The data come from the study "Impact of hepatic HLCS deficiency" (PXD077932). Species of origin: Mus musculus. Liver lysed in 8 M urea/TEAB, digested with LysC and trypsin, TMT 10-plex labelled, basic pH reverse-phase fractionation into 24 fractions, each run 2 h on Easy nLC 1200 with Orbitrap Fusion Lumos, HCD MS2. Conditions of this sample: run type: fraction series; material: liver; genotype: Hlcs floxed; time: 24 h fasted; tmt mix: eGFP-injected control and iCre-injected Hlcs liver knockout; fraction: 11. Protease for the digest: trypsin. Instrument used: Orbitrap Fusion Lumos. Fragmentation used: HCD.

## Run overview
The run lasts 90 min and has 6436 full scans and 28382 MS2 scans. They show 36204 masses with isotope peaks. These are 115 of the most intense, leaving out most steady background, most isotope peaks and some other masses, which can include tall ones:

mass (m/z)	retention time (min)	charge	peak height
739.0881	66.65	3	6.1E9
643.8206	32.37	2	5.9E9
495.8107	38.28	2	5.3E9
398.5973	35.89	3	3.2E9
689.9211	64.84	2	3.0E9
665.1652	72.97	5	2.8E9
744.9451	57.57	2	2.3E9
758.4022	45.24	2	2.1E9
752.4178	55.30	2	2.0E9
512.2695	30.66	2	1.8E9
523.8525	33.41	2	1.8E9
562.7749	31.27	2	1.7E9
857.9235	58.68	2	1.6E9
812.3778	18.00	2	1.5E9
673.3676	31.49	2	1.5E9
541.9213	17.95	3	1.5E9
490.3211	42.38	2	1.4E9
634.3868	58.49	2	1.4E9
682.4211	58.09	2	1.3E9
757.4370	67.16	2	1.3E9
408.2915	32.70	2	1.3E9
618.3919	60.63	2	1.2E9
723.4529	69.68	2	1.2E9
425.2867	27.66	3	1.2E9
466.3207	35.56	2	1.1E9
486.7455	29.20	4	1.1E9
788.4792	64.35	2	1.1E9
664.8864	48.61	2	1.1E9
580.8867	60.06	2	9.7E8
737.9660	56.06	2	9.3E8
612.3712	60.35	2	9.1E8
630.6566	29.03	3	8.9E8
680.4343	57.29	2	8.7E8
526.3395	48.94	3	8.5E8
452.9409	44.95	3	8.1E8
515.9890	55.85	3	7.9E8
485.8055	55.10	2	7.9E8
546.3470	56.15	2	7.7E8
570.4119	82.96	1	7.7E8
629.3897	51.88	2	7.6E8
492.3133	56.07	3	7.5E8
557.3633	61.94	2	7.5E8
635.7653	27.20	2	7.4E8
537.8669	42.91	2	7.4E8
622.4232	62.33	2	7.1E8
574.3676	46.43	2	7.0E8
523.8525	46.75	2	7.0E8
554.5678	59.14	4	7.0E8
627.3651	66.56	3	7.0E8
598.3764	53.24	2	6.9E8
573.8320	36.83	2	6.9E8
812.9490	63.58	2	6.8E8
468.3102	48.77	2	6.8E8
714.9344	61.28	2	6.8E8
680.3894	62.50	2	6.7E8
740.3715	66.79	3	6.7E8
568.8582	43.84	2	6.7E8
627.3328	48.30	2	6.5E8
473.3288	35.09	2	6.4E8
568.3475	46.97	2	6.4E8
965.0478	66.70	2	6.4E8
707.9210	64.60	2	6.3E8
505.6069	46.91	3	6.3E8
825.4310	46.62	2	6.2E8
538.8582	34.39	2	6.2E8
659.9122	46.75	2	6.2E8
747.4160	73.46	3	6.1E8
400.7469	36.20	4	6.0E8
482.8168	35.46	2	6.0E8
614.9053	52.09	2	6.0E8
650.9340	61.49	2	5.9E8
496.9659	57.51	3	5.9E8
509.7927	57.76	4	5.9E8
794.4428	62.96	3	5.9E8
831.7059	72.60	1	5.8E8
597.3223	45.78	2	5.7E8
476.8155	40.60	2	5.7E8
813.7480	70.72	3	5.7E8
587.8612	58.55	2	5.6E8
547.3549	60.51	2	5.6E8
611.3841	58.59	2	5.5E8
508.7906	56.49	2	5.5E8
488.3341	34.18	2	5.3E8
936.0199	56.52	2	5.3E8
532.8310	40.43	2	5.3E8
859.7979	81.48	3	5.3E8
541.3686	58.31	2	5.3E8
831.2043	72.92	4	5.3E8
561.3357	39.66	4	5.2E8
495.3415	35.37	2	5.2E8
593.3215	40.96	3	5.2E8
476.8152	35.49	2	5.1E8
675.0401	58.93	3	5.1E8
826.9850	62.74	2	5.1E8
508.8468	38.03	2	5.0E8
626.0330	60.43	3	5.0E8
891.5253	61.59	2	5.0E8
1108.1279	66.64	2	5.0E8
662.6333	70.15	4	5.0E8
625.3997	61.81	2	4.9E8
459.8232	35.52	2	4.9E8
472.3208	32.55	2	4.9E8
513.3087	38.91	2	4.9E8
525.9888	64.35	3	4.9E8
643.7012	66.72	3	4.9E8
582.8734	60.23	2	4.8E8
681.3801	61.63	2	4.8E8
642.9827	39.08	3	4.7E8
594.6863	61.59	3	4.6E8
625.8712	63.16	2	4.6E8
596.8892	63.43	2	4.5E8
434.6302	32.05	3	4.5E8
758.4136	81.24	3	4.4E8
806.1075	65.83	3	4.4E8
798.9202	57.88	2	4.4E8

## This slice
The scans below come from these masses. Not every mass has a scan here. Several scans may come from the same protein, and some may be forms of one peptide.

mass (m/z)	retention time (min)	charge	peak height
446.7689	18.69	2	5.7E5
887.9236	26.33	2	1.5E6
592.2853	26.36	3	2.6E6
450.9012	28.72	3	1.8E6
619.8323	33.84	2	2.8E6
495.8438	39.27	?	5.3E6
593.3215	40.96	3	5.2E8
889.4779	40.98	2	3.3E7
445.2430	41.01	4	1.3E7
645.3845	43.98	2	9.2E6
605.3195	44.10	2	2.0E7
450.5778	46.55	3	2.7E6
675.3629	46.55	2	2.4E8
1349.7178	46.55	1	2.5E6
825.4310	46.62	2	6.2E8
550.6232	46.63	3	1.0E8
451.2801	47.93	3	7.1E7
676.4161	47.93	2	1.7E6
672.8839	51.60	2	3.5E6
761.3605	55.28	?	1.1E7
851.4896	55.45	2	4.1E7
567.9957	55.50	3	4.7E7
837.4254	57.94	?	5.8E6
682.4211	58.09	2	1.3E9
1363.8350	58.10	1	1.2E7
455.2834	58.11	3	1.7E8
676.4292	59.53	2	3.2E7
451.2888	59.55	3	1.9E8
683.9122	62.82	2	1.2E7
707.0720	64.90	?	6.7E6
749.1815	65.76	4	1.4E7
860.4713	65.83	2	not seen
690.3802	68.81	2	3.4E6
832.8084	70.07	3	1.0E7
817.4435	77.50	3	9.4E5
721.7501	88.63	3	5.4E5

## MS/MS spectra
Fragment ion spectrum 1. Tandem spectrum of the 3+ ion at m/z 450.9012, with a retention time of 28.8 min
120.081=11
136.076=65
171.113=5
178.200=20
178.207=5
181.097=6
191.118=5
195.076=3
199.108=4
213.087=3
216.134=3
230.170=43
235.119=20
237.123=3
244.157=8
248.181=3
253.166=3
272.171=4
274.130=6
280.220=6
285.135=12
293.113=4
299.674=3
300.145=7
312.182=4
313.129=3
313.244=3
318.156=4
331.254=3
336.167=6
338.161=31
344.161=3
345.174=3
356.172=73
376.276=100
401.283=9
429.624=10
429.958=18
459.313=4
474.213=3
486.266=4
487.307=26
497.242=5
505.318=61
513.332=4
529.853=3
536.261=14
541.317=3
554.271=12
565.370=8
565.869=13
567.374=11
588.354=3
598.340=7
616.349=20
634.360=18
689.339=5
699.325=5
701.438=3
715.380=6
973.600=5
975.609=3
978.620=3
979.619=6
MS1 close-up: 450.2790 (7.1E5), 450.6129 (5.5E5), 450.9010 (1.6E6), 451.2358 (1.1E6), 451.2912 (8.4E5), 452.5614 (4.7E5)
Best hit: AFHPTYEEK[+229.1629]
Estimated confidence: confident
From: Golgi resident protein GCP60 (Acbd3, Q8BMP6)
Fragment assignments: 120.081: Imm-F | 136.076: Imm-Y | 171.113: internal PT-CO | 181.097: internal PT-H2O | 191.118: a2 | 199.108: internal PT | 230.170: tag ion | 235.119: internal HP | 244.157: y2-H2O^2 | 253.166: y2^2 | 285.135: internal FH | 293.113: internal YE | 318.156: internal HPT-H2O | 336.167: internal HPT | 338.161: b3-H2O | 356.172: b3 | 376.276: y1 | 487.307: y2-H2O | 505.318: y2 | 536.261: b5-H2O | 554.271: b5 | 616.349: y3-H2O | 634.360: y3 | 699.325: b6-H2O

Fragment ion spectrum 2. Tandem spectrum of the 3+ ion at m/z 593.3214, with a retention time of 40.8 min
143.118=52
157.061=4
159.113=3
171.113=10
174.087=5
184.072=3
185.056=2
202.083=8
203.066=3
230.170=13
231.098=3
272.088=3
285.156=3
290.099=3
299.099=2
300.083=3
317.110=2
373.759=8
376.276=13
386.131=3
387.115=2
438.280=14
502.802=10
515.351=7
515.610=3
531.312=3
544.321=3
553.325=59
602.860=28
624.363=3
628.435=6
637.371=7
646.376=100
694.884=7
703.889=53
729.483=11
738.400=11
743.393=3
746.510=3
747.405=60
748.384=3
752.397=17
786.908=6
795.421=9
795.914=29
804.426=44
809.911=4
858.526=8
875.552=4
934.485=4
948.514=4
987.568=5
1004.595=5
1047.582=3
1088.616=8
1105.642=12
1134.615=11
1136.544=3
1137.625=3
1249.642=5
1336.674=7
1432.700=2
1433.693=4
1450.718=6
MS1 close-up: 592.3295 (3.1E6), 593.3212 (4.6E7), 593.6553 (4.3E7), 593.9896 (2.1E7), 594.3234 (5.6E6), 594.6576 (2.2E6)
Best hit: GLNSDSVTEETLRK[+229.1629]
Estimated confidence: confident
From: Carbamoyl-phosphate synthase [ammonia], mitochondrial (Cps1, Q8C196)
Fragment assignments: 143.118: a2 | 171.113: b2 | 174.087: internal NS-CO | 184.072: internal NS-H2O | 185.056: internal SD-H2O | 202.083: internal NS | 203.066: internal SD | 230.170: tag ion | 231.098: internal TE | 272.088: internal SDS-H2O | 285.156: b3 | 290.099: internal SDS | 299.099: internal NSD-H2O | 317.110: internal NSD | 373.759: y4^2 | 376.276: y1 | 438.280: y5^2 | 502.802: y6^2 | 515.351: y2-NH3 | 544.321: y7-H2O^2 | 553.325: y7^2 | 602.860: y8^2 | 628.435: y3-NH3 | 637.371: y9-H2O^2 | 646.376: y9^2 | 694.884: y10-H2O^2 | 703.889: y10^2 | 729.483: y4-NH3 | 738.400: y11-H2O^2 | 746.510: y4 | 747.405: y11^2 | 795.421: y12-H2O^2 | 795.914: y12-NH3^2 | 804.426: y12^2 | 858.526: y5-NH3 | 875.552: y5 | 987.568: y6-NH3 | 1004.595: y6 | 1088.616: y7-NH3 | 1105.642: y7

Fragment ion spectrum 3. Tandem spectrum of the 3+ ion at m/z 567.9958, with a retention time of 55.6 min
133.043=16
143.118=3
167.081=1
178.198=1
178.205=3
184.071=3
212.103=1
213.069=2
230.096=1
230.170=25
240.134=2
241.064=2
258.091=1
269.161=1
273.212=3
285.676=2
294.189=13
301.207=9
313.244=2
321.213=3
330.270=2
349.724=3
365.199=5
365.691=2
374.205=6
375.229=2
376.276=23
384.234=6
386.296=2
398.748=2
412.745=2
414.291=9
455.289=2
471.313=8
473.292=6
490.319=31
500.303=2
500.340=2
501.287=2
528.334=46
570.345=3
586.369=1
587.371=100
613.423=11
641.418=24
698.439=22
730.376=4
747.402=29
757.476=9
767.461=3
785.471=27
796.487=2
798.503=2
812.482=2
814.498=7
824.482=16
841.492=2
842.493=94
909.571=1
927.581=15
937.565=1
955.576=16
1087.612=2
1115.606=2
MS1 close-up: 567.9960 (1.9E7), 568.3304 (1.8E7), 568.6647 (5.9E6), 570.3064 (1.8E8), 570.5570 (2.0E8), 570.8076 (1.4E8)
Best hit: [+229.1629]-ALGGLGSGIC[+57.0215]PNK[+229.1629]
Estimated confidence: confident
From: Carbamoyl-phosphate synthase [ammonia], mitochondrial (Cps1, Q8C196)
Fragment assignments: 133.043: Imm-C(cam) | 212.103: internal PN | 230.096: internal C[+57.0215]P-CO | 230.170: tag ion | 258.091: internal C[+57.0215]P | 273.212: a1 | 285.676: y3-NH3^2 | 294.189: y3^2 | 301.207: b1 | 365.691: y4-NH3^2 | 374.205: y4^2 | 376.276: y1 | 386.296: a2 | 414.291: b2 | 471.313: b3 | 473.292: y2-NH3 | 490.319: y2 | 500.340: a4 | 528.334: b4 | 570.345: y3-NH3 | 587.371: y3 | 613.423: a5 | 641.418: b5 | 698.439: b6 | 730.376: y4-NH3 | 747.402: y4 | 757.476: a7 | 767.461: b7-H2O | 785.471: b7 | 814.498: a8 | 824.482: b8-H2O | 842.493: b8 | 927.581: a9 | 937.565: b9-H2O | 955.576: b9 | 1087.612: a10 | 1115.606: b10

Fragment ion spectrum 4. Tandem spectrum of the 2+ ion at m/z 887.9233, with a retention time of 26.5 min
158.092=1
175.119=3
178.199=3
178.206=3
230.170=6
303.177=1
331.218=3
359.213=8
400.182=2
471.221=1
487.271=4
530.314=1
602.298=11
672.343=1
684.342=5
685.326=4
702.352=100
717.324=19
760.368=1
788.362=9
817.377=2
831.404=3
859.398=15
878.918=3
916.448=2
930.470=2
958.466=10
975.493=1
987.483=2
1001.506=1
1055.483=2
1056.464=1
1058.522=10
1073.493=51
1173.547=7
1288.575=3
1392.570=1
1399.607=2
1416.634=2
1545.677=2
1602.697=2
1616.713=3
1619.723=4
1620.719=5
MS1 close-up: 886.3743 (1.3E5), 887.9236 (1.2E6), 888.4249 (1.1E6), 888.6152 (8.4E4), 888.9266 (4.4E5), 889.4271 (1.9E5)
Best hit: [+229.1629]-EQDDAAVDPSSQAGR
Estimated confidence: confident
From: Protein Noxp20 (Fam114a1, Q9D281)
Fragment assignments: 158.092: y1-NH3 | 175.119: y1 | 230.170: tag ion | 303.177: y3 | 331.218: a1 | 359.213: b1 | 400.182: internal PSSQ | 471.221: internal PSSQA | 487.271: b2 | 602.298: b3 | 684.342: y7-H2O | 685.326: y7-NH3 | 702.352: y7 | 717.324: b4 | 760.368: a5 | 788.362: b5 | 817.377: y8 | 831.404: a6 | 859.398: b6 | 878.918: precursor-H2O^2 | 916.448: y9 | 930.470: a7 | 958.466: b7 | 987.483: y10 | 1055.483: b8-H2O | 1056.464: b8-NH3 | 1058.522: y11 | 1073.493: b8 | 1173.547: y12 | 1288.575: y13 | 1399.607: y14-NH3 | 1416.634: y14

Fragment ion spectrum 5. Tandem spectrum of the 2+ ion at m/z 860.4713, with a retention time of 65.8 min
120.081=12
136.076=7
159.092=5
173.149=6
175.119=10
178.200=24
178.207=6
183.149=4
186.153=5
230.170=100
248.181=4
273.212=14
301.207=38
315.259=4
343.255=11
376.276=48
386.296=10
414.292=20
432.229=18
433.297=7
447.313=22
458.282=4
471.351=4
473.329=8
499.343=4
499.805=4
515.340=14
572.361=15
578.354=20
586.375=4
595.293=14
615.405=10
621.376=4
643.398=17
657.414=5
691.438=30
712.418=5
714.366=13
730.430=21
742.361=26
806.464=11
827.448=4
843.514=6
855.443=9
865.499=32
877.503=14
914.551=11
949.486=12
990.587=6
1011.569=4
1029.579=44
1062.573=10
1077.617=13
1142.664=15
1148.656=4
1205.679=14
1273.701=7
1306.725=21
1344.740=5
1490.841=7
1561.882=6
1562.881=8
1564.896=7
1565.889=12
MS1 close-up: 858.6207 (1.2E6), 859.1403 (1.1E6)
Best hit: [+229.1629]-SDYFIPFSTGK[+229.1629]
Estimated confidence: confident
From: Cytochrome P450 2C37 (Cyp2c37, P56654)
Fragment assignments: 120.081: Imm-F | 136.076: Imm-Y | 230.170: tag ion | 376.276: y1 | 432.229: b2 | 433.297: y2 | 595.293: b3 | 621.376: y4 | 714.366: a4 | 742.361: b4 | 827.448: a5 | 855.443: b5 | 865.499: y6
Another precursor seems to contribute: [+229.1629]-AITGASLADIMAK[+229.1629] (2+, m/z 860.51): 414.292: b2 | 447.313: y2 | 515.340: b3 | 572.361: b4 | 578.354: y3 | 643.398: b5 | 691.438: y4 | 730.430: b6 | 806.464: y5 | 843.514: b7 | 877.503: y6 | 914.551: b8 | 990.587: y7 | 1029.579: b9 | 1077.617: y8 | 1142.664: b10 | 1148.656: y9 | 1205.679: y10 | 1273.701: b11 | 1306.725: y11 | 1344.740: b12

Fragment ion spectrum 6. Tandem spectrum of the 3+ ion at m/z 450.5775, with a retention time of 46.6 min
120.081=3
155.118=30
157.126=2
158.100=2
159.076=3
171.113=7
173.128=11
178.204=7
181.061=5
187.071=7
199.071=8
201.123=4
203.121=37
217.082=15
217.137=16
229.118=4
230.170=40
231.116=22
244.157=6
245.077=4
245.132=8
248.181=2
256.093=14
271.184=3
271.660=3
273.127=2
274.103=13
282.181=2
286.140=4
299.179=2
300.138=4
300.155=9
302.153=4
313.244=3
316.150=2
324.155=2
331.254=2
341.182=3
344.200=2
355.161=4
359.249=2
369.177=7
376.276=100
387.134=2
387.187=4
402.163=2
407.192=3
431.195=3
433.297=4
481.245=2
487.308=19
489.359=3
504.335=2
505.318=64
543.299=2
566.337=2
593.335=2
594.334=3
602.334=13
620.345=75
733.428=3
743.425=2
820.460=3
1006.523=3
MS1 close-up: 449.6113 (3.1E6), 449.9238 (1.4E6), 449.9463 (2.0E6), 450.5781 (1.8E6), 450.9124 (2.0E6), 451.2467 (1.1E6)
Best hit: VMIGESIDEK[+229.1629]
Estimated confidence: confident
From: Carbamoyl-phosphate synthase [ammonia], mitochondrial (Cps1, Q8C196)
Fragment assignments: 159.076: internal GE-CO | 171.113: internal IG | 173.128: internal SI-CO | 187.071: internal GE | 199.071: internal ES-H2O | 201.123: internal SI | 203.121: a2 | 217.082: internal ES | 217.137: internal MI-CO | 229.118: internal ID | 230.170: tag ion | 231.116: b2 | 244.157: y2-H2O^2 | 245.077: internal DE | 245.132: internal MI | 256.093: internal GES-H2O | 274.103: internal GES | 300.155: internal IGE | 302.153: internal MIG | 316.150: internal SID | 344.200: b3 | 359.249: y1-NH3 | 376.276: y1 | 387.187: internal IGES | 431.195: internal MIGE | 487.308: y2-H2O | 505.318: y2 | 602.334: y3-H2O | 620.345: y3 | 733.428: y4 | 820.460: y5 | 1006.523: y7

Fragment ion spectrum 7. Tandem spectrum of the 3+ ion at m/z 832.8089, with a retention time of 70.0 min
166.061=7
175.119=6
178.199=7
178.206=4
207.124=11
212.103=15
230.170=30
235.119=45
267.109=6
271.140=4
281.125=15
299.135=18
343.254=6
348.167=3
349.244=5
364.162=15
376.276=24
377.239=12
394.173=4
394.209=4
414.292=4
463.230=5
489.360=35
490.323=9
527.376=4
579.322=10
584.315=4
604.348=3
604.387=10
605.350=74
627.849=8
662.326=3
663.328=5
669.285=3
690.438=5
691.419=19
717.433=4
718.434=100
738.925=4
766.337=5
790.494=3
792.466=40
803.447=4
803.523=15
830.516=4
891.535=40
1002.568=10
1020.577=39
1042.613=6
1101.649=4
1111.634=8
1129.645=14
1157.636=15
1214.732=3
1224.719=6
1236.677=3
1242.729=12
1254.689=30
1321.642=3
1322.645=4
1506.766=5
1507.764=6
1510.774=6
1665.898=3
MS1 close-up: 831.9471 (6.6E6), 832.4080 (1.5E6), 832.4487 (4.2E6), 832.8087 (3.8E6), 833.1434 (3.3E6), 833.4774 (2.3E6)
Best hit: [+229.1629]-FIDLIPNSLPHEVTSDIK[+229.1629]
Estimated confidence: confident
From: Cytochrome P450 2C37 (Cyp2c37, P56654)
Fragment assignments: 207.124: internal PH-CO | 212.103: internal PN | 230.170: tag ion | 235.119: internal PH | 267.109: internal HE | 281.125: internal PNS-H2O | 299.135: internal PNS | 349.244: a1 | 364.162: internal PHE | 376.276: y1 | 377.239: b1 | 463.230: internal PHEV | 489.360: y2 | 490.323: b2 | 579.322: y8^2 | 604.387: y3 | 605.350: b3 | 627.849: y9^2 | 690.438: a4 | 691.419: y4 | 718.434: b4 | 738.925: b11^2 | 792.466: y5 | 803.447: b12^2 | 891.535: y6 | 1002.568: y7-H2O | 1020.577: y7 | 1042.613: b7 | 1101.649: a8 | 1111.634: b8-H2O | 1129.645: b8 | 1157.636: y8 | 1214.732: a9 | 1224.719: b9-H2O | 1236.677: y9-H2O | 1242.729: b9 | 1254.689: y9 | 1665.898: y13

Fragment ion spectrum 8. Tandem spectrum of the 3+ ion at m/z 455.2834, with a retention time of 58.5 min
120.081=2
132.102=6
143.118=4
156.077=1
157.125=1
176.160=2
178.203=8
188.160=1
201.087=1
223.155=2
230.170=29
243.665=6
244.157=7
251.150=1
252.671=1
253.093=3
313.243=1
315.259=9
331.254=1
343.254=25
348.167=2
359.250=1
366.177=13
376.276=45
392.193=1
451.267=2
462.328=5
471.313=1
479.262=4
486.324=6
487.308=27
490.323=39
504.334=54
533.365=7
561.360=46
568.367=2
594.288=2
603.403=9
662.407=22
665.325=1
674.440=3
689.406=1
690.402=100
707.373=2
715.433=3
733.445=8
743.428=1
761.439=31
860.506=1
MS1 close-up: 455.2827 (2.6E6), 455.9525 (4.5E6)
Best hit: [+229.1629]-LFAEAVQK[+229.1629]
Estimated confidence: confident
From: Carbamoyl-phosphate synthase [ammonia], mitochondrial (Cps1, Q8C196)
Fragment assignments: 120.081: Imm-F | 201.087: internal AE | 230.170: tag ion | 244.157: y2-NH3^2 | 252.671: y2^2 | 315.259: a1 | 343.254: b1 | 359.250: y1-NH3 | 376.276: y1 | 462.328: a2 | 486.324: y2-H2O | 487.308: y2-NH3 | 490.323: b2 | 504.334: y2 | 533.365: a3 | 561.360: b3 | 603.403: y3 | 662.407: a4 | 674.440: y4 | 690.402: b4 | 733.445: a5 | 743.428: b5-H2O | 761.439: b5 | 860.506: b6

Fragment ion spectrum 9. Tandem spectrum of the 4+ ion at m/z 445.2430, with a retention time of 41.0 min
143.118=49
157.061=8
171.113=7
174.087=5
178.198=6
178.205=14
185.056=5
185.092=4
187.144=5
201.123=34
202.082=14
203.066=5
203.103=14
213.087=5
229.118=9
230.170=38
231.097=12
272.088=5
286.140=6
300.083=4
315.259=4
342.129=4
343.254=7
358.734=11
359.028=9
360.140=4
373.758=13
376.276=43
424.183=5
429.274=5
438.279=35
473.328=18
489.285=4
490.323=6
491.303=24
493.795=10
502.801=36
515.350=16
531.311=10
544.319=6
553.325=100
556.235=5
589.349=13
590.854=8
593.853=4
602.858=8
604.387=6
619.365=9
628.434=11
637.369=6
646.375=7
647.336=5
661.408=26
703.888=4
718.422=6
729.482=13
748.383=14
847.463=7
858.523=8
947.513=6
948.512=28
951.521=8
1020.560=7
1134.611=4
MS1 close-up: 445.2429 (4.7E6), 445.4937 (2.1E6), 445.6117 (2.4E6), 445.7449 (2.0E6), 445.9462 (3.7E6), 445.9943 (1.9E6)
Same neutral mass as scan 2, at another charge and at about the same time. Recurring here: that scan's y1, y4^2, y5^2, y6^2, y7^2, y8^2, y9^2 and y10^2.
Best hit: GLNSDSVTEETLRK[+229.1629]
Estimated confidence: confident
From: Carbamoyl-phosphate synthase [ammonia], mitochondrial (Cps1, Q8C196)
Fragment assignments: 143.118: a2 | 171.113: b2 | 174.087: internal NS-CO | 185.056: internal SD-H2O | 201.123: internal VT | 202.082: internal NS | 203.066: internal SD | 203.103: internal TE-CO | 213.087: internal TE-H2O | 230.170: tag ion | 231.097: internal TE | 342.129: internal TEE-H2O | 360.140: internal TEE | 373.758: y4^2 | 376.276: y1 | 429.274: y5-H2O^2 | 438.279: y5^2 | 493.795: y6-H2O^2 | 502.801: y6^2 | 515.350: y2-NH3 | 544.319: y7-H2O^2 | 553.325: y7^2 | 556.235: b6-H2O | 593.853: y8-H2O^2 | 602.858: y8^2 | 628.434: y3-NH3 | 637.369: y9-H2O^2 | 646.375: y9^2 | 703.888: y10^2 | 729.482: y4-NH3 | 858.523: y5-NH3

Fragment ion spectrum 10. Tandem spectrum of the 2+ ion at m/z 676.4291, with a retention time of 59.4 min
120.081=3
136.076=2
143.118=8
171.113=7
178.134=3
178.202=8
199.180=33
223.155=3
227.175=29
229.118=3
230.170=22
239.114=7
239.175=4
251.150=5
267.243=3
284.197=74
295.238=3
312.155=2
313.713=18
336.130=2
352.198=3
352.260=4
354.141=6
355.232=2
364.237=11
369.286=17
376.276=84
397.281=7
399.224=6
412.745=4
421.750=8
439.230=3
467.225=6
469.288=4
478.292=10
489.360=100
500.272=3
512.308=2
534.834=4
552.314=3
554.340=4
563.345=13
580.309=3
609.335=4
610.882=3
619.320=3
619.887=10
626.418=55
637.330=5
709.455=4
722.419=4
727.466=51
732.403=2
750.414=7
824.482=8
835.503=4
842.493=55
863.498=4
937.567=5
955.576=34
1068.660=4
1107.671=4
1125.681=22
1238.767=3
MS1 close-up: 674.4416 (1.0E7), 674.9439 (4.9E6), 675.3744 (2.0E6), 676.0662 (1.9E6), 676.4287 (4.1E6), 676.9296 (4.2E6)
Best hit: ILGLLDTHLK[+229.1629]
Estimated confidence: confident
From: Elongation factor 1-gamma (Eef1g, Q9D8N0)
Fragment assignments: 143.118: internal LG-CO | 171.113: internal LG | 199.180: a2 | 223.155: internal HL-CO | 227.175: b2 | 229.118: internal LD | 230.170: tag ion | 239.114: internal TH | 251.150: internal HL | 284.197: b3 | 336.130: internal DTH-H2O | 352.198: internal THL | 354.141: internal DTH | 369.286: a4 | 376.276: y1 | 397.281: b4 | 399.224: internal GLLD | 412.745: y5-H2O^2 | 421.750: y5^2 | 467.225: internal LDTH | 469.288: y6-H2O^2 | 478.292: y6^2 | 489.360: y2 | 534.834: y7^2 | 554.340: y8-H2O^2 | 563.345: y8^2 | 610.882: y9-H2O^2 | 619.887: y9^2 | 626.418: y3 | 709.455: y4-H2O | 727.466: y4 | 824.482: y5-H2O | 835.503: a8 | 842.493: y5 | 863.498: b8 | 937.567: y6-H2O | 955.576: y6 | 1068.660: y7 | 1107.671: y8-H2O | 1125.681: y8 | 1238.767: y9

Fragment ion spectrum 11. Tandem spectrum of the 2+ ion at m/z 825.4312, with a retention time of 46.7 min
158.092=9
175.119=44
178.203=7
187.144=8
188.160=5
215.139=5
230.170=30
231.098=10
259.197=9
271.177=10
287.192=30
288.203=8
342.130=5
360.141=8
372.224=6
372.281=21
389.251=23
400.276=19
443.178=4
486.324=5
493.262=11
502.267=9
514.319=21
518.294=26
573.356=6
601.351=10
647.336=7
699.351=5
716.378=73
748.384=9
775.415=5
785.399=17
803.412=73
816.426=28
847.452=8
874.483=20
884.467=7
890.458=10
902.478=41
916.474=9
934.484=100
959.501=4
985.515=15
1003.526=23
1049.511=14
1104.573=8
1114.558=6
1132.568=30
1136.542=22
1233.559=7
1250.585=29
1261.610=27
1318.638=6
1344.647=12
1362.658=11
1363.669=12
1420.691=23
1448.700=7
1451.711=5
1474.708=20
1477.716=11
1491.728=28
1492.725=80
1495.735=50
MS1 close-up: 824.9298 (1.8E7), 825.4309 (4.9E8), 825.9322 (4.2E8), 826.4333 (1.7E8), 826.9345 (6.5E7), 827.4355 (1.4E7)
Best hit: [+229.1629]-GLNSDSVTEETLR
Estimated confidence: confident
From: Carbamoyl-phosphate synthase [ammonia], mitochondrial (Cps1, Q8C196)
Fragment assignments: 158.092: y1-NH3 | 175.119: y1 | 187.144: internal TL-CO | 215.139: internal TL | 230.170: tag ion | 231.098: internal TE | 259.197: a1 | 271.177: y2-NH3 | 287.192: b1 | 288.203: y2 | 342.130: internal TEE-H2O | 360.141: internal TEE | 372.224: y3-NH3 | 372.281: a2 | 389.251: y3 | 400.276: b2 | 486.324: a3 | 514.319: b3 | 518.294: y4 | 573.356: a4 | 601.351: b4 | 647.336: y5 | 699.351: b5-NH3 | 716.378: b5 | 748.384: y6 | 775.415: a6 | 785.399: b6-H2O | 803.412: b6 | 816.426: precursor-H2O^2 | 847.452: y7 | 874.483: a7 | 884.467: b7-H2O | 902.478: b7 | 916.474: y8-H2O | 934.484: y8 | 985.515: b8-H2O | 1003.526: b8 | 1049.511: y9 | 1104.573: a9 | 1114.558: b9-H2O | 1132.568: b9 | 1136.542: y10 | 1233.559: y11-NH3 | 1250.585: y11 | 1261.610: b10 | 1344.647: b11-H2O | 1362.658: b11 | 1363.669: y12

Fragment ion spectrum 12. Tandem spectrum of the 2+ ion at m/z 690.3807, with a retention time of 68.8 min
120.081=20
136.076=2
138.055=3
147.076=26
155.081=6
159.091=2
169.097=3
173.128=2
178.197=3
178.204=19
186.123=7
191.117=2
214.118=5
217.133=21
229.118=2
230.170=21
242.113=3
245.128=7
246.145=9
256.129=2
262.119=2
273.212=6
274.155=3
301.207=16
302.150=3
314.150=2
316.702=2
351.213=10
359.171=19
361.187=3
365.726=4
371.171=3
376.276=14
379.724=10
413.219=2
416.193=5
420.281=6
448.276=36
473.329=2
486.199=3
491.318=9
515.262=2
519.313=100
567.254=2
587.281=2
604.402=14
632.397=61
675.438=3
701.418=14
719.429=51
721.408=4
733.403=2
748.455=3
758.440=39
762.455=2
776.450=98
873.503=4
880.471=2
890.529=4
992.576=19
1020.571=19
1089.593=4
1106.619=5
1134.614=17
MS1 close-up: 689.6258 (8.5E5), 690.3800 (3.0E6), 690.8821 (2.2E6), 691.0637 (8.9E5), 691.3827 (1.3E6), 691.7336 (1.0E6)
Best hit: [+229.1629]-AFAISGPFNVQ
Estimated confidence: confident
From: Carbamoyl-phosphate synthase [ammonia], mitochondrial (Cps1, Q8C196)
Fragment assignments: 120.081: Imm-F | 147.076: y1 | 155.081: internal GP | 186.123: internal NV-CO | 214.118: internal NV | 217.133: internal PF-CO | 229.118: y2-NH3 | 230.170: tag ion | 242.113: internal SGP | 245.128: internal PF | 246.145: y2 | 262.119: internal FN | 273.212: a1 | 301.207: b1 | 302.150: internal GPF | 359.171: internal PFN | 361.187: internal FNV | 416.193: internal GPFN | 420.281: a2 | 448.276: b2 | 491.318: a3 | 519.313: b3 | 587.281: y5-NH3 | 604.402: a4 | 632.397: b4 | 701.418: b5-H2O | 719.429: b5 | 748.455: a6 | 758.440: b6-H2O | 776.450: b6 | 873.503: b7 | 992.576: a8 | 1020.571: b8 | 1106.619: a9 | 1134.614: b9

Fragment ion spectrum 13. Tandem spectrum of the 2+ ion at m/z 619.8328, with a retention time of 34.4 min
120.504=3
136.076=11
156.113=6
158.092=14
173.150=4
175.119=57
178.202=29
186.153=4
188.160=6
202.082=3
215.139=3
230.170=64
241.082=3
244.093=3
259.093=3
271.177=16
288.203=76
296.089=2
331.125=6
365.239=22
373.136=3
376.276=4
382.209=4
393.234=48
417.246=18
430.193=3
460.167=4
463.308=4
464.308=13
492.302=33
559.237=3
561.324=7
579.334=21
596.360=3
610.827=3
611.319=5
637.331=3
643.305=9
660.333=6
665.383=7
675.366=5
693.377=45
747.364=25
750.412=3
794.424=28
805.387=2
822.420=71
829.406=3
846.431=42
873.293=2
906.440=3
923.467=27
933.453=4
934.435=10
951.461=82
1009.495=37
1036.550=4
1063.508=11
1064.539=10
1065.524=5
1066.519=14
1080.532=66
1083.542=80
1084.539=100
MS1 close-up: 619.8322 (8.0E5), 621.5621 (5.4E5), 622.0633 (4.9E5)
Best hit: [+229.1629]-YVSNEELR
Estimated confidence: confident
From: Elongation factor 1-gamma (Eef1g, Q9D8N0)
Fragment assignments: 136.076: Imm-Y | 158.092: y1-NH3 | 175.119: y1 | 202.082: internal SN | 230.170: tag ion | 241.082: internal EE-H2O | 244.093: internal NE | 259.093: internal EE | 271.177: y2-NH3 | 288.203: y2 | 331.125: internal SNE | 365.239: a1 | 373.136: internal NEE | 393.234: b1 | 417.246: y3 | 430.193: internal VSNE | 460.167: internal SNEE | 464.308: a2 | 492.302: b2 | 561.324: b3-H2O | 579.334: b3 | 610.827: precursor-H2O^2 | 611.319: precursor-NH3^2 | 643.305: y5-NH3 | 660.333: y5 | 665.383: a4 | 675.366: b4-H2O | 693.377: b4 | 747.364: y6 | 794.424: a5 | 805.387: b5-NH3 | 822.420: b5 | 829.406: y7-NH3 | 846.431: y7 | 923.467: a6 | 933.453: b6-H2O | 934.435: b6-NH3 | 951.461: b6 | 1036.550: a7 | 1064.539: b7

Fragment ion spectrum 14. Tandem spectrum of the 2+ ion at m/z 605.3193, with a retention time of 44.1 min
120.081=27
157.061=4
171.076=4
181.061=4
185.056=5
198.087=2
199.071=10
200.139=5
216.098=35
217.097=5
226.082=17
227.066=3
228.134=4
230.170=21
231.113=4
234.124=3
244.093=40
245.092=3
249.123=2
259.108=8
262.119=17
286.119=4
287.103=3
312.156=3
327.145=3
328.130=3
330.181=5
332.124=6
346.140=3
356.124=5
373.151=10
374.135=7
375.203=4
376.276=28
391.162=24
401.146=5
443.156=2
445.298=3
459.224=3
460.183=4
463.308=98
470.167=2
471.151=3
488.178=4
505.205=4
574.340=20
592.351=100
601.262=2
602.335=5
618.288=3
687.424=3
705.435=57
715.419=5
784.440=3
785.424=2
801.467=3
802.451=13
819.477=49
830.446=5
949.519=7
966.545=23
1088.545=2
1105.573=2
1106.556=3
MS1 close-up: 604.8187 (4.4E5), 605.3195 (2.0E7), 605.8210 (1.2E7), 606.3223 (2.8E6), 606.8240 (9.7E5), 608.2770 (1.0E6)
Best hit: NEFNLESK[+229.1629]
Estimated confidence: confident
From: Ras-related protein Rab-11B (Rab11b, P46638) (or a close relative)
Fragment assignments: 120.081: Imm-F | 200.139: internal NL-CO | 216.098: a2 | 226.082: b2-H2O | 227.066: b2-NH3 | 228.134: internal NL | 230.170: tag ion | 234.124: internal FN-CO | 244.093: b2 | 262.119: internal FN | 373.151: b3-H2O | 374.135: b3-NH3 | 375.203: internal FNL | 376.276: y1 | 391.162: b3 | 445.298: y2-H2O | 463.308: y2 | 488.178: b4-NH3 | 505.205: b4 | 574.340: y3-H2O | 592.351: y3 | 601.262: b5-NH3 | 618.288: b5 | 687.424: y4-H2O | 705.435: y4 | 801.467: y5-H2O | 802.451: y5-NH3 | 819.477: y5 | 949.519: y6-NH3 | 966.545: y6

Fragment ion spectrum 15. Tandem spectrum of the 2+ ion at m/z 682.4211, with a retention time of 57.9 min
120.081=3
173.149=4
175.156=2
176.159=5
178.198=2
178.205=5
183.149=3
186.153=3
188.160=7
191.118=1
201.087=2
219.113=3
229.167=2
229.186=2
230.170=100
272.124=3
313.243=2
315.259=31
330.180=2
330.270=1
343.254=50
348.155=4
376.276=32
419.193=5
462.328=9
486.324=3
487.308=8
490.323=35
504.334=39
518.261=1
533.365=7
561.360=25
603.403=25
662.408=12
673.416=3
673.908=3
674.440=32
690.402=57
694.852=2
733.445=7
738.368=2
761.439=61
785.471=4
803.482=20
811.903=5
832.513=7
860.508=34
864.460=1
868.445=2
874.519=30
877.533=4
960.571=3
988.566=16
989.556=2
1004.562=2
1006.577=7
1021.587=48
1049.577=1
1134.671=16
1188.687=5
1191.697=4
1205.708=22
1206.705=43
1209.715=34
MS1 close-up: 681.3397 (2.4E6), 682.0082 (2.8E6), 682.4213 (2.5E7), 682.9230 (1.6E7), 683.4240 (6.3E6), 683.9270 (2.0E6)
The same neutral mass as scan 8, in a different charge state. The peaks in common include that scan's b3, b4, b5, b6, y1, y2, y3 and y4.
Best hit: [+229.1629]-LFAEAVQK[+229.1629]
Estimated confidence: confident
From: Carbamoyl-phosphate synthase [ammonia], mitochondrial (Cps1, Q8C196)
Fragment assignments: 120.081: Imm-F | 191.118: internal FA-CO | 201.087: internal AE | 219.113: internal FA | 230.170: tag ion | 272.124: internal AEA | 315.259: a1 | 343.254: b1 | 348.155: internal FAE | 376.276: y1 | 419.193: internal FAEA | 462.328: a2 | 486.324: y2-H2O | 487.308: y2-NH3 | 490.323: b2 | 504.334: y2 | 533.365: a3 | 561.360: b3 | 603.403: y3 | 662.408: a4 | 673.416: precursor-H2O^2 | 673.908: precursor-NH3^2 | 674.440: y4 | 690.402: b4 | 733.445: a5 | 761.439: b5 | 785.471: y5-H2O | 803.482: y5 | 832.513: a6 | 860.508: b6 | 874.519: y6 | 960.571: a7 | 988.566: b7 | 1004.562: y7-NH3 | 1021.587: y7

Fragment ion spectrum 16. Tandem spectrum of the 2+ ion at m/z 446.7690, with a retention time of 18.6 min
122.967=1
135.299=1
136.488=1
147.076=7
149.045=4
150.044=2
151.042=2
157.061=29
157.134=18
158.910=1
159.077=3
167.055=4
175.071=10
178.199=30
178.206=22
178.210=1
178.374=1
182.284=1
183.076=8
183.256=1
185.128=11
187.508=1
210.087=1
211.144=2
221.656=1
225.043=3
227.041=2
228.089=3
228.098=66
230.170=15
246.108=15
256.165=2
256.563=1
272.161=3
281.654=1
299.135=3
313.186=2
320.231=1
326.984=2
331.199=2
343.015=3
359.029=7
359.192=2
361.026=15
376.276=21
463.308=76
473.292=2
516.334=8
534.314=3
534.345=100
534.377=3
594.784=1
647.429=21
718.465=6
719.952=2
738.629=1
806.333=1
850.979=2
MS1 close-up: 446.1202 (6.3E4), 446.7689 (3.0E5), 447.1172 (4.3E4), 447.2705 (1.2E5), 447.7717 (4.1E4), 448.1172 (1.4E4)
Best hit: SSALASK[+229.1629]
Estimated confidence: confident
From: Carbamoyl-phosphate synthase [ammonia], mitochondrial (Cps1, Q8C196) (or a close relative)
Fragment assignments: 147.076: a2 | 157.061: b2-H2O | 157.134: internal AL-CO | 159.077: internal SA | 175.071: b2 | 185.128: internal AL | 228.098: b3-H2O | 230.170: tag ion | 246.108: b3 | 256.165: internal ALA | 272.161: internal SAL | 331.199: a4 | 359.192: b4 | 376.276: y1 | 463.308: y2 | 516.334: y3-H2O | 534.345: y3 | 647.429: y4 | 718.465: y5

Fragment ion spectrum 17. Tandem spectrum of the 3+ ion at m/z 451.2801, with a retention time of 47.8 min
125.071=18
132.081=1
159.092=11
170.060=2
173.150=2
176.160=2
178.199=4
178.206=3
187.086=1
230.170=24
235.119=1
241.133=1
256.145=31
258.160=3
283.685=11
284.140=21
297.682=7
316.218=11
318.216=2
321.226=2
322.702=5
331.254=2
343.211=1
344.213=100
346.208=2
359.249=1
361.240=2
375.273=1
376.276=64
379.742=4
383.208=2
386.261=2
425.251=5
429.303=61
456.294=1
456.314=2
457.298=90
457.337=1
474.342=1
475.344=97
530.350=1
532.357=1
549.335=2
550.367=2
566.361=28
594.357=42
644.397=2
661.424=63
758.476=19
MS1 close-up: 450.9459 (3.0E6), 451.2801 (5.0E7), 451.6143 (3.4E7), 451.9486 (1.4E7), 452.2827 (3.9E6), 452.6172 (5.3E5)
Best hit: [+229.1629]-NIHPWVK[+229.1629]
Estimated confidence: confident
From: Carbamoyl-phosphate synthase [ammonia], mitochondrial (Cps1, Q8C196)
Fragment assignments: 159.092: Imm-W | 230.170: tag ion | 235.119: internal HP | 256.145: internal PW-CO | 284.140: internal PW | 297.682: b3^2 | 316.218: a1 | 322.702: y3-NH3^2 | 344.213: b1 | 346.208: b4^2 | 359.249: y1-NH3 | 376.276: y1 | 379.742: y4^2 | 383.208: internal PWV | 429.303: a2 | 457.298: b2 | 457.337: y2-H2O | 475.344: y2 | 566.361: a3 | 594.357: b3 | 644.397: y3-NH3 | 661.424: y3 | 758.476: y4

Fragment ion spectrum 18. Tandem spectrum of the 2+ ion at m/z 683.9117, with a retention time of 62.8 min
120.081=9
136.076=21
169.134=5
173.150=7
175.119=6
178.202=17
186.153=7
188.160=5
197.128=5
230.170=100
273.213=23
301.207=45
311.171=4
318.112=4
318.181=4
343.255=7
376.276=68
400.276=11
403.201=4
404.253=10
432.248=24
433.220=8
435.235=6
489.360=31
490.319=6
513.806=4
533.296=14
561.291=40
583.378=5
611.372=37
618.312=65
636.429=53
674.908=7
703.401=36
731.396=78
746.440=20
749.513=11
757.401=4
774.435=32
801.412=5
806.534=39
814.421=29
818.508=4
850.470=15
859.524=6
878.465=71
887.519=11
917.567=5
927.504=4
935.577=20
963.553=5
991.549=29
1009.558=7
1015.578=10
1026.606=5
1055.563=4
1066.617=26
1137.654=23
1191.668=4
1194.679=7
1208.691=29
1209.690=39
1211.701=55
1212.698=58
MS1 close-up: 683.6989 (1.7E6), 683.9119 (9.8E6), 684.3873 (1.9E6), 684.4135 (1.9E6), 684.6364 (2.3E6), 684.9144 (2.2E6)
Best hit: [+229.1629]-AMEGIFIK[+229.1629]
Estimated confidence: confident
From: Stromal cell-derived factor 2-like protein 1 (Sdf2l1, Q9ESP1)
Fragment assignments: 120.081: Imm-F | 230.170: tag ion | 273.213: a1 | 301.207: b1 | 318.112: internal MEG | 318.181: internal GIF | 376.276: y1 | 404.253: a2 | 432.248: b2 | 489.360: y2 | 533.296: a3 | 561.291: b3 | 618.312: b4 | 636.429: y3 | 674.908: precursor-H2O^2 | 703.401: a5 | 731.396: b5 | 749.513: y4 | 806.534: y5 | 850.470: a6 | 878.465: b6 | 917.567: y6-H2O | 935.577: y6 | 963.553: a7 | 991.549: b7 | 1066.617: y7

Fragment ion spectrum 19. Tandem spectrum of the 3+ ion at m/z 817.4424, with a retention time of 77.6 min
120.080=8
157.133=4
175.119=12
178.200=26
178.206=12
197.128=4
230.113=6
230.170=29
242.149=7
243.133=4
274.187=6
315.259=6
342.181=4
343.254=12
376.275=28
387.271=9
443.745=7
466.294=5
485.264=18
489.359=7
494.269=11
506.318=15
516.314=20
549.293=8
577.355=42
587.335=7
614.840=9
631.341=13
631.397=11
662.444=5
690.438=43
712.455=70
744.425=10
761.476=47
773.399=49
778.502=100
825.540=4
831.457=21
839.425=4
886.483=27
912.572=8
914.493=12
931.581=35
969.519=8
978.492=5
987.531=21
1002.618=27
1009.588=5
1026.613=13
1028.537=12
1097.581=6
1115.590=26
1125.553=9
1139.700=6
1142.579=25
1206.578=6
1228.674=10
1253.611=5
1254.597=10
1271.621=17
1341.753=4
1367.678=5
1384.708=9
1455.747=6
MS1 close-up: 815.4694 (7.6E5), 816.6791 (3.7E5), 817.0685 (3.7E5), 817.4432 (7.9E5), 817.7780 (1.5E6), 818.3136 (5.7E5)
Best hit: [+229.1629]-IYAIAK[+42.0106]ALENNM[+15.9949]SLDEIVR
Estimated confidence: probable
From: Carbamoyl-phosphate synthase [ammonia], mitochondrial (Cps1, Q8C196)
Fragment assignments: 175.119: y1 | 230.170: tag ion | 274.187: y2 | 315.259: a1 | 343.254: b1 | 387.271: y3 | 466.294: b6^2 | 506.318: b2 | 516.314: y4 | 577.355: b3 | 631.341: y5 | 662.444: a4 | 690.438: b4 | 744.425: y6 | 761.476: b5 | 831.457: y7 | 914.493: y8-CH4SO | 931.581: b6 | 978.492: y8 | 1002.618: b7 | 1028.537: y9-CH4SO | 1142.579: y10-CH4SO | 1206.578: y10 | 1271.621: y11-CH4SO | 1341.753: b10-NH3 | 1384.708: y12-CH4SO | 1455.747: y13-CH4SO

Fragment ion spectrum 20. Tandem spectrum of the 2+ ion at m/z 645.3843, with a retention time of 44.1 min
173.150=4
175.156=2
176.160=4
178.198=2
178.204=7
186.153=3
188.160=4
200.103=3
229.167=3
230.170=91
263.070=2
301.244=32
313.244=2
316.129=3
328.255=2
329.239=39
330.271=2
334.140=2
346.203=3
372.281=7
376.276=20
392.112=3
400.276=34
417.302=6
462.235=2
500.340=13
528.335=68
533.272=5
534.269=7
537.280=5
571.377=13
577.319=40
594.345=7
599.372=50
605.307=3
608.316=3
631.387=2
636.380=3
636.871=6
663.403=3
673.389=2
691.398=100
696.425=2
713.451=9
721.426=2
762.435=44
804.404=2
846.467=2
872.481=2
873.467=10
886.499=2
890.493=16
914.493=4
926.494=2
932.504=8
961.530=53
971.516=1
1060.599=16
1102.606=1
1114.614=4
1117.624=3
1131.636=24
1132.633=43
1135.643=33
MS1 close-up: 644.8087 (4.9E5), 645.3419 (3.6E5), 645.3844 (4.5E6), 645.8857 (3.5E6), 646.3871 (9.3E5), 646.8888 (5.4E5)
Best hit: [+229.1629]-VAQAPW[+31.9898]K[+229.1629]
Estimated confidence: probable
From: Carbamoyl-phosphate synthase [ammonia], mitochondrial (Cps1, Q8C196)
Fragment assignments: 200.103: internal AQ | 230.170: tag ion | 301.244: a1 | 316.129: internal PW[+31.9898] | 329.239: b1 | 372.281: a2 | 376.276: y1 | 400.276: b2 | 500.340: a3 | 528.335: b3 | 571.377: a4 | 577.319: y2-NH3 | 594.345: y2 | 599.372: b4 | 636.380: precursor-H2O^2 | 636.871: precursor-NH3^2 | 673.389: y3-H2O | 691.398: y3 | 696.425: b5 | 762.435: y4 | 873.467: y5-NH3 | 886.499: a6 | 890.493: y5 | 914.493: b6 | 961.530: y6

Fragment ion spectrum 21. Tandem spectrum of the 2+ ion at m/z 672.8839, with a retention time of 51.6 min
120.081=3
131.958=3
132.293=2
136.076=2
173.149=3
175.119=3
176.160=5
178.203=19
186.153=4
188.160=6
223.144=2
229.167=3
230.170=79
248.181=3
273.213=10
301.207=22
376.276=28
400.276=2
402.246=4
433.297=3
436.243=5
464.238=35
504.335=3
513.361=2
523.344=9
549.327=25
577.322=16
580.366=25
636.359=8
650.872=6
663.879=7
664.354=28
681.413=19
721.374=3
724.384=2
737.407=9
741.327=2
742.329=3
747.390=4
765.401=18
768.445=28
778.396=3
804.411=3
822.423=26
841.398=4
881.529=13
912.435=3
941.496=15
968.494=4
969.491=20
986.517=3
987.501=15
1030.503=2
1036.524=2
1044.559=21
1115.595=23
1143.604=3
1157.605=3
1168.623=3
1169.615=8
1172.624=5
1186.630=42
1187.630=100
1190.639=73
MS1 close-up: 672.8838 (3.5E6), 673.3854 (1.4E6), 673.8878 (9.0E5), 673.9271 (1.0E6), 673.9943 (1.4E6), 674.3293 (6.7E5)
Best hit: [+229.1629]-AM[+31.9898]LSTGFK[+229.1629]
Estimated confidence: probable
From: Carbamoyl-phosphate synthase [ammonia], mitochondrial (Cps1, Q8C196) (or a close relative)
Fragment assignments: 120.081: Imm-F | 230.170: tag ion | 273.213: a1 | 301.207: b1 | 376.276: y1 | 436.243: a2 | 464.238: b2 | 523.344: y2 | 549.327: a3 | 577.322: b3 | 580.366: y3 | 636.359: a4 | 663.879: precursor-H2O^2 | 664.354: b4 | 681.413: y4 | 737.407: a5 | 747.390: b5-H2O | 765.401: b5 | 768.445: y5 | 804.411: b6-H2O | 822.423: b6 | 881.529: y6 | 941.496: a7 | 969.491: b7 | 1044.559: y7

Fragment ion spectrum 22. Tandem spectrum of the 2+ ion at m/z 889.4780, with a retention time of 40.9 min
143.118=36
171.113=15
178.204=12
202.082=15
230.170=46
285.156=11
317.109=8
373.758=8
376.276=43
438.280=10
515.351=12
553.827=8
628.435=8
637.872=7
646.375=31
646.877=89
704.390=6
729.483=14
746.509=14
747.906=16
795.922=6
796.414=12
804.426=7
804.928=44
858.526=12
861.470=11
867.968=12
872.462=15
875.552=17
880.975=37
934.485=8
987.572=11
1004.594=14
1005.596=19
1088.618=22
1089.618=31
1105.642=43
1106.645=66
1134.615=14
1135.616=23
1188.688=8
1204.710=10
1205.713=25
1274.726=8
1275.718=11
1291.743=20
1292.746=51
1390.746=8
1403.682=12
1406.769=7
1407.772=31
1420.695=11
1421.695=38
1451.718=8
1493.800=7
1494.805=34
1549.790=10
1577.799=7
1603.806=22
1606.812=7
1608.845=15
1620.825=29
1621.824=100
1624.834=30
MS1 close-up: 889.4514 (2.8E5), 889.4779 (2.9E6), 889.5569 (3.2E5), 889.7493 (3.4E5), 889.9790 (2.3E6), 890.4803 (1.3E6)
Same neutral mass as scan 2, in a different charge state and at about the same time. Shared peaks include scan 2's b3, y1, y4, y5, y6, y7, y9^2 and y12^2.
Best hit: GLNSDSVTEETLRK[+229.1629]
Estimated confidence: confident
From: Carbamoyl-phosphate synthase [ammonia], mitochondrial (Cps1, Q8C196)
Fragment assignments: 143.118: a2 | 171.113: b2 | 230.170: tag ion | 285.156: b3 | 317.109: internal NSD | 376.276: y1 | 515.351: y2-NH3 | 628.435: y3-NH3 | 646.375: y9^2 | 729.483: y4-NH3 | 746.509: y4 | 804.426: y12^2 | 858.526: y5-NH3 | 875.552: y5 | 987.572: y6-NH3 | 1004.594: y6 | 1088.618: y7-NH3 | 1105.642: y7 | 1204.710: y8 | 1274.726: y9-NH3 | 1291.743: y9 | 1406.769: y10 | 1493.800: y11

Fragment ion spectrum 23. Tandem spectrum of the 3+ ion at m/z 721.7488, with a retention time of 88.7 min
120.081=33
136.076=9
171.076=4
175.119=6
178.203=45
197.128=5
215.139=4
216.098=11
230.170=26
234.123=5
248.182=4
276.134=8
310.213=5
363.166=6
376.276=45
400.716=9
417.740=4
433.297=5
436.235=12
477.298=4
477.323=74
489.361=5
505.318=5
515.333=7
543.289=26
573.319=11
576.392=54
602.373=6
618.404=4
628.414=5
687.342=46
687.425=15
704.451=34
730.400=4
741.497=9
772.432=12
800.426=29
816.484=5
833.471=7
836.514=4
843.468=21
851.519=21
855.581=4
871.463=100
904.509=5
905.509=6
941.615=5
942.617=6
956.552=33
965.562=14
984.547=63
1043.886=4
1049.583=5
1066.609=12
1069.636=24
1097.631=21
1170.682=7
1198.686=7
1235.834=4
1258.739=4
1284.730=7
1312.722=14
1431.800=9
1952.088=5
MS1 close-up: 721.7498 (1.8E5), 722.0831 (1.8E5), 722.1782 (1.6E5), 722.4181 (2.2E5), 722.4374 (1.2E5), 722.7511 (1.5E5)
Best hit: RTAVDSGIALLTNFQVTK[+229.1629]
Estimated confidence: confident
From: Carbamoyl-phosphate synthase [ammonia], mitochondrial (Cps1, Q8C196)
Fragment assignments: 120.081: Imm-F | 197.128: internal LT-H2O | 215.139: internal LT | 216.098: internal TN | 230.170: tag ion | 276.134: internal FQ | 363.166: internal TNF | 376.276: y1 | 400.716: b8^2 | 436.235: b9^2 | 477.323: y2 | 543.289: b5 | 576.392: y3 | 687.342: b7 | 687.425: y4-NH3 | 704.451: y4 | 730.400: b14^2 | 772.432: a8 | 800.426: b8 | 843.468: a9 | 851.519: y5 | 871.463: b9 | 956.552: a10 | 965.562: y6 | 984.547: b10 | 1049.583: y7-NH3 | 1066.609: y7 | 1069.636: a11 | 1097.631: b11 | 1170.682: a12 | 1198.686: b12 | 1284.730: a13 | 1312.722: b13

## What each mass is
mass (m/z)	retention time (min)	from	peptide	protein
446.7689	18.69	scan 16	SSALASK[+229.1629]	Cps1 (or a close relative)
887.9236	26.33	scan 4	[+229.1629]-EQDDAAVDPSSQAGR	Fam114a1
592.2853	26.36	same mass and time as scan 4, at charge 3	[+229.1629]-EQDDAAVDPSSQAGR	Fam114a1
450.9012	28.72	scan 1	AFHPTYEEK[+229.1629]	Acbd3
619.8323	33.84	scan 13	[+229.1629]-YVSNEELR	Eef1g
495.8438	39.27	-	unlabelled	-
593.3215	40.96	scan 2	GLNSDSVTEETLRK[+229.1629]	Cps1
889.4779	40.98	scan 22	GLNSDSVTEETLRK[+229.1629]	Cps1
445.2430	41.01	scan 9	GLNSDSVTEETLRK[+229.1629]	Cps1
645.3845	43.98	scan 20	[+229.1629]-VAQAPW[+31.9898]K[+229.1629]	Cps1
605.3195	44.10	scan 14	NEFNLESK[+229.1629]	Rab11b (or a close relative)
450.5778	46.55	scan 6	VMIGESIDEK[+229.1629]	Cps1
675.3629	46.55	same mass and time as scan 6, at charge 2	VMIGESIDEK[+229.1629]	Cps1
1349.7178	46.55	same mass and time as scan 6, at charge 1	VMIGESIDEK[+229.1629]	Cps1
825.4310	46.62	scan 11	[+229.1629]-GLNSDSVTEETLR	Cps1
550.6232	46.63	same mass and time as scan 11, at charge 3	[+229.1629]-GLNSDSVTEETLR	Cps1
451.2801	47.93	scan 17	[+229.1629]-NIHPWVK[+229.1629]	Cps1
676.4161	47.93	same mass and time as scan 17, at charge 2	[+229.1629]-NIHPWVK[+229.1629]	Cps1
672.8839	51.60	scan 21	[+229.1629]-AM[+31.9898]LSTGFK[+229.1629]	Cps1 (or a close relative)
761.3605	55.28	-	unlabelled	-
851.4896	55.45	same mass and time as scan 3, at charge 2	[+229.1629]-ALGGLGSGIC[+57.0215]PNK[+229.1629]	Cps1
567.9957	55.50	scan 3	[+229.1629]-ALGGLGSGIC[+57.0215]PNK[+229.1629]	Cps1
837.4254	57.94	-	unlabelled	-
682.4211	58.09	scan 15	[+229.1629]-LFAEAVQK[+229.1629]	Cps1
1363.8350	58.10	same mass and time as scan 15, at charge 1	[+229.1629]-LFAEAVQK[+229.1629]	Cps1
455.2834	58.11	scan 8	[+229.1629]-LFAEAVQK[+229.1629]	Cps1
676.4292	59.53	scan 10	ILGLLDTHLK[+229.1629]	Eef1g
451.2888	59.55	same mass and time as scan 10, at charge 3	ILGLLDTHLK[+229.1629]	Eef1g
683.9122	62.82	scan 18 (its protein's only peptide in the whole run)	[+229.1629]-AMEGIFIK[+229.1629]	Sdf2l1 (rests on one peptide)
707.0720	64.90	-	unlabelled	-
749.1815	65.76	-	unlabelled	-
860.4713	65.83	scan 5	[+229.1629]-SDYFIPFSTGK[+229.1629]	Cyp2c37
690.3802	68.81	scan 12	[+229.1629]-AFAISGPFNVQ	Cps1
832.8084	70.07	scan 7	[+229.1629]-FIDLIPNSLPHEVTSDIK[+229.1629]	Cyp2c37
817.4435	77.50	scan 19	[+229.1629]-IYAIAK[+42.0106]ALENNM[+15.9949]SLDEIVR	Cps1
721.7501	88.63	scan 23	RTAVDSGIALLTNFQVTK[+229.1629]	Cps1

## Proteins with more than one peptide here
- Scans 2, 3, 6, 8, 9, 11, 12, 15, 16, 17, 19, 20, 21, 22 and 23: 12 peptides of Carbamoyl-phosphate synthase [ammonia], mitochondrial (Cps1, Q8C196). These scans cover residues 591-603, 722-728, 851-869, 893-906, 936-942, 1101-1107, 1233-1243, 1282-1291, 1349-1356 and 1454-1479 of its 1500 residues. 2 of the peptides could also come from a close relative.
- Scans 5 and 7: 2 peptides of Cytochrome P450 2C37 (Cyp2c37, P56654). These scans cover residues 358-375 and 422-432 of its 490 residues.
- Scans 10 and 13: 2 peptides of Elongation factor 1-gamma (Eef1g, Q9D8N0). These scans cover residues 78-85 and 138-147 of its 437 residues.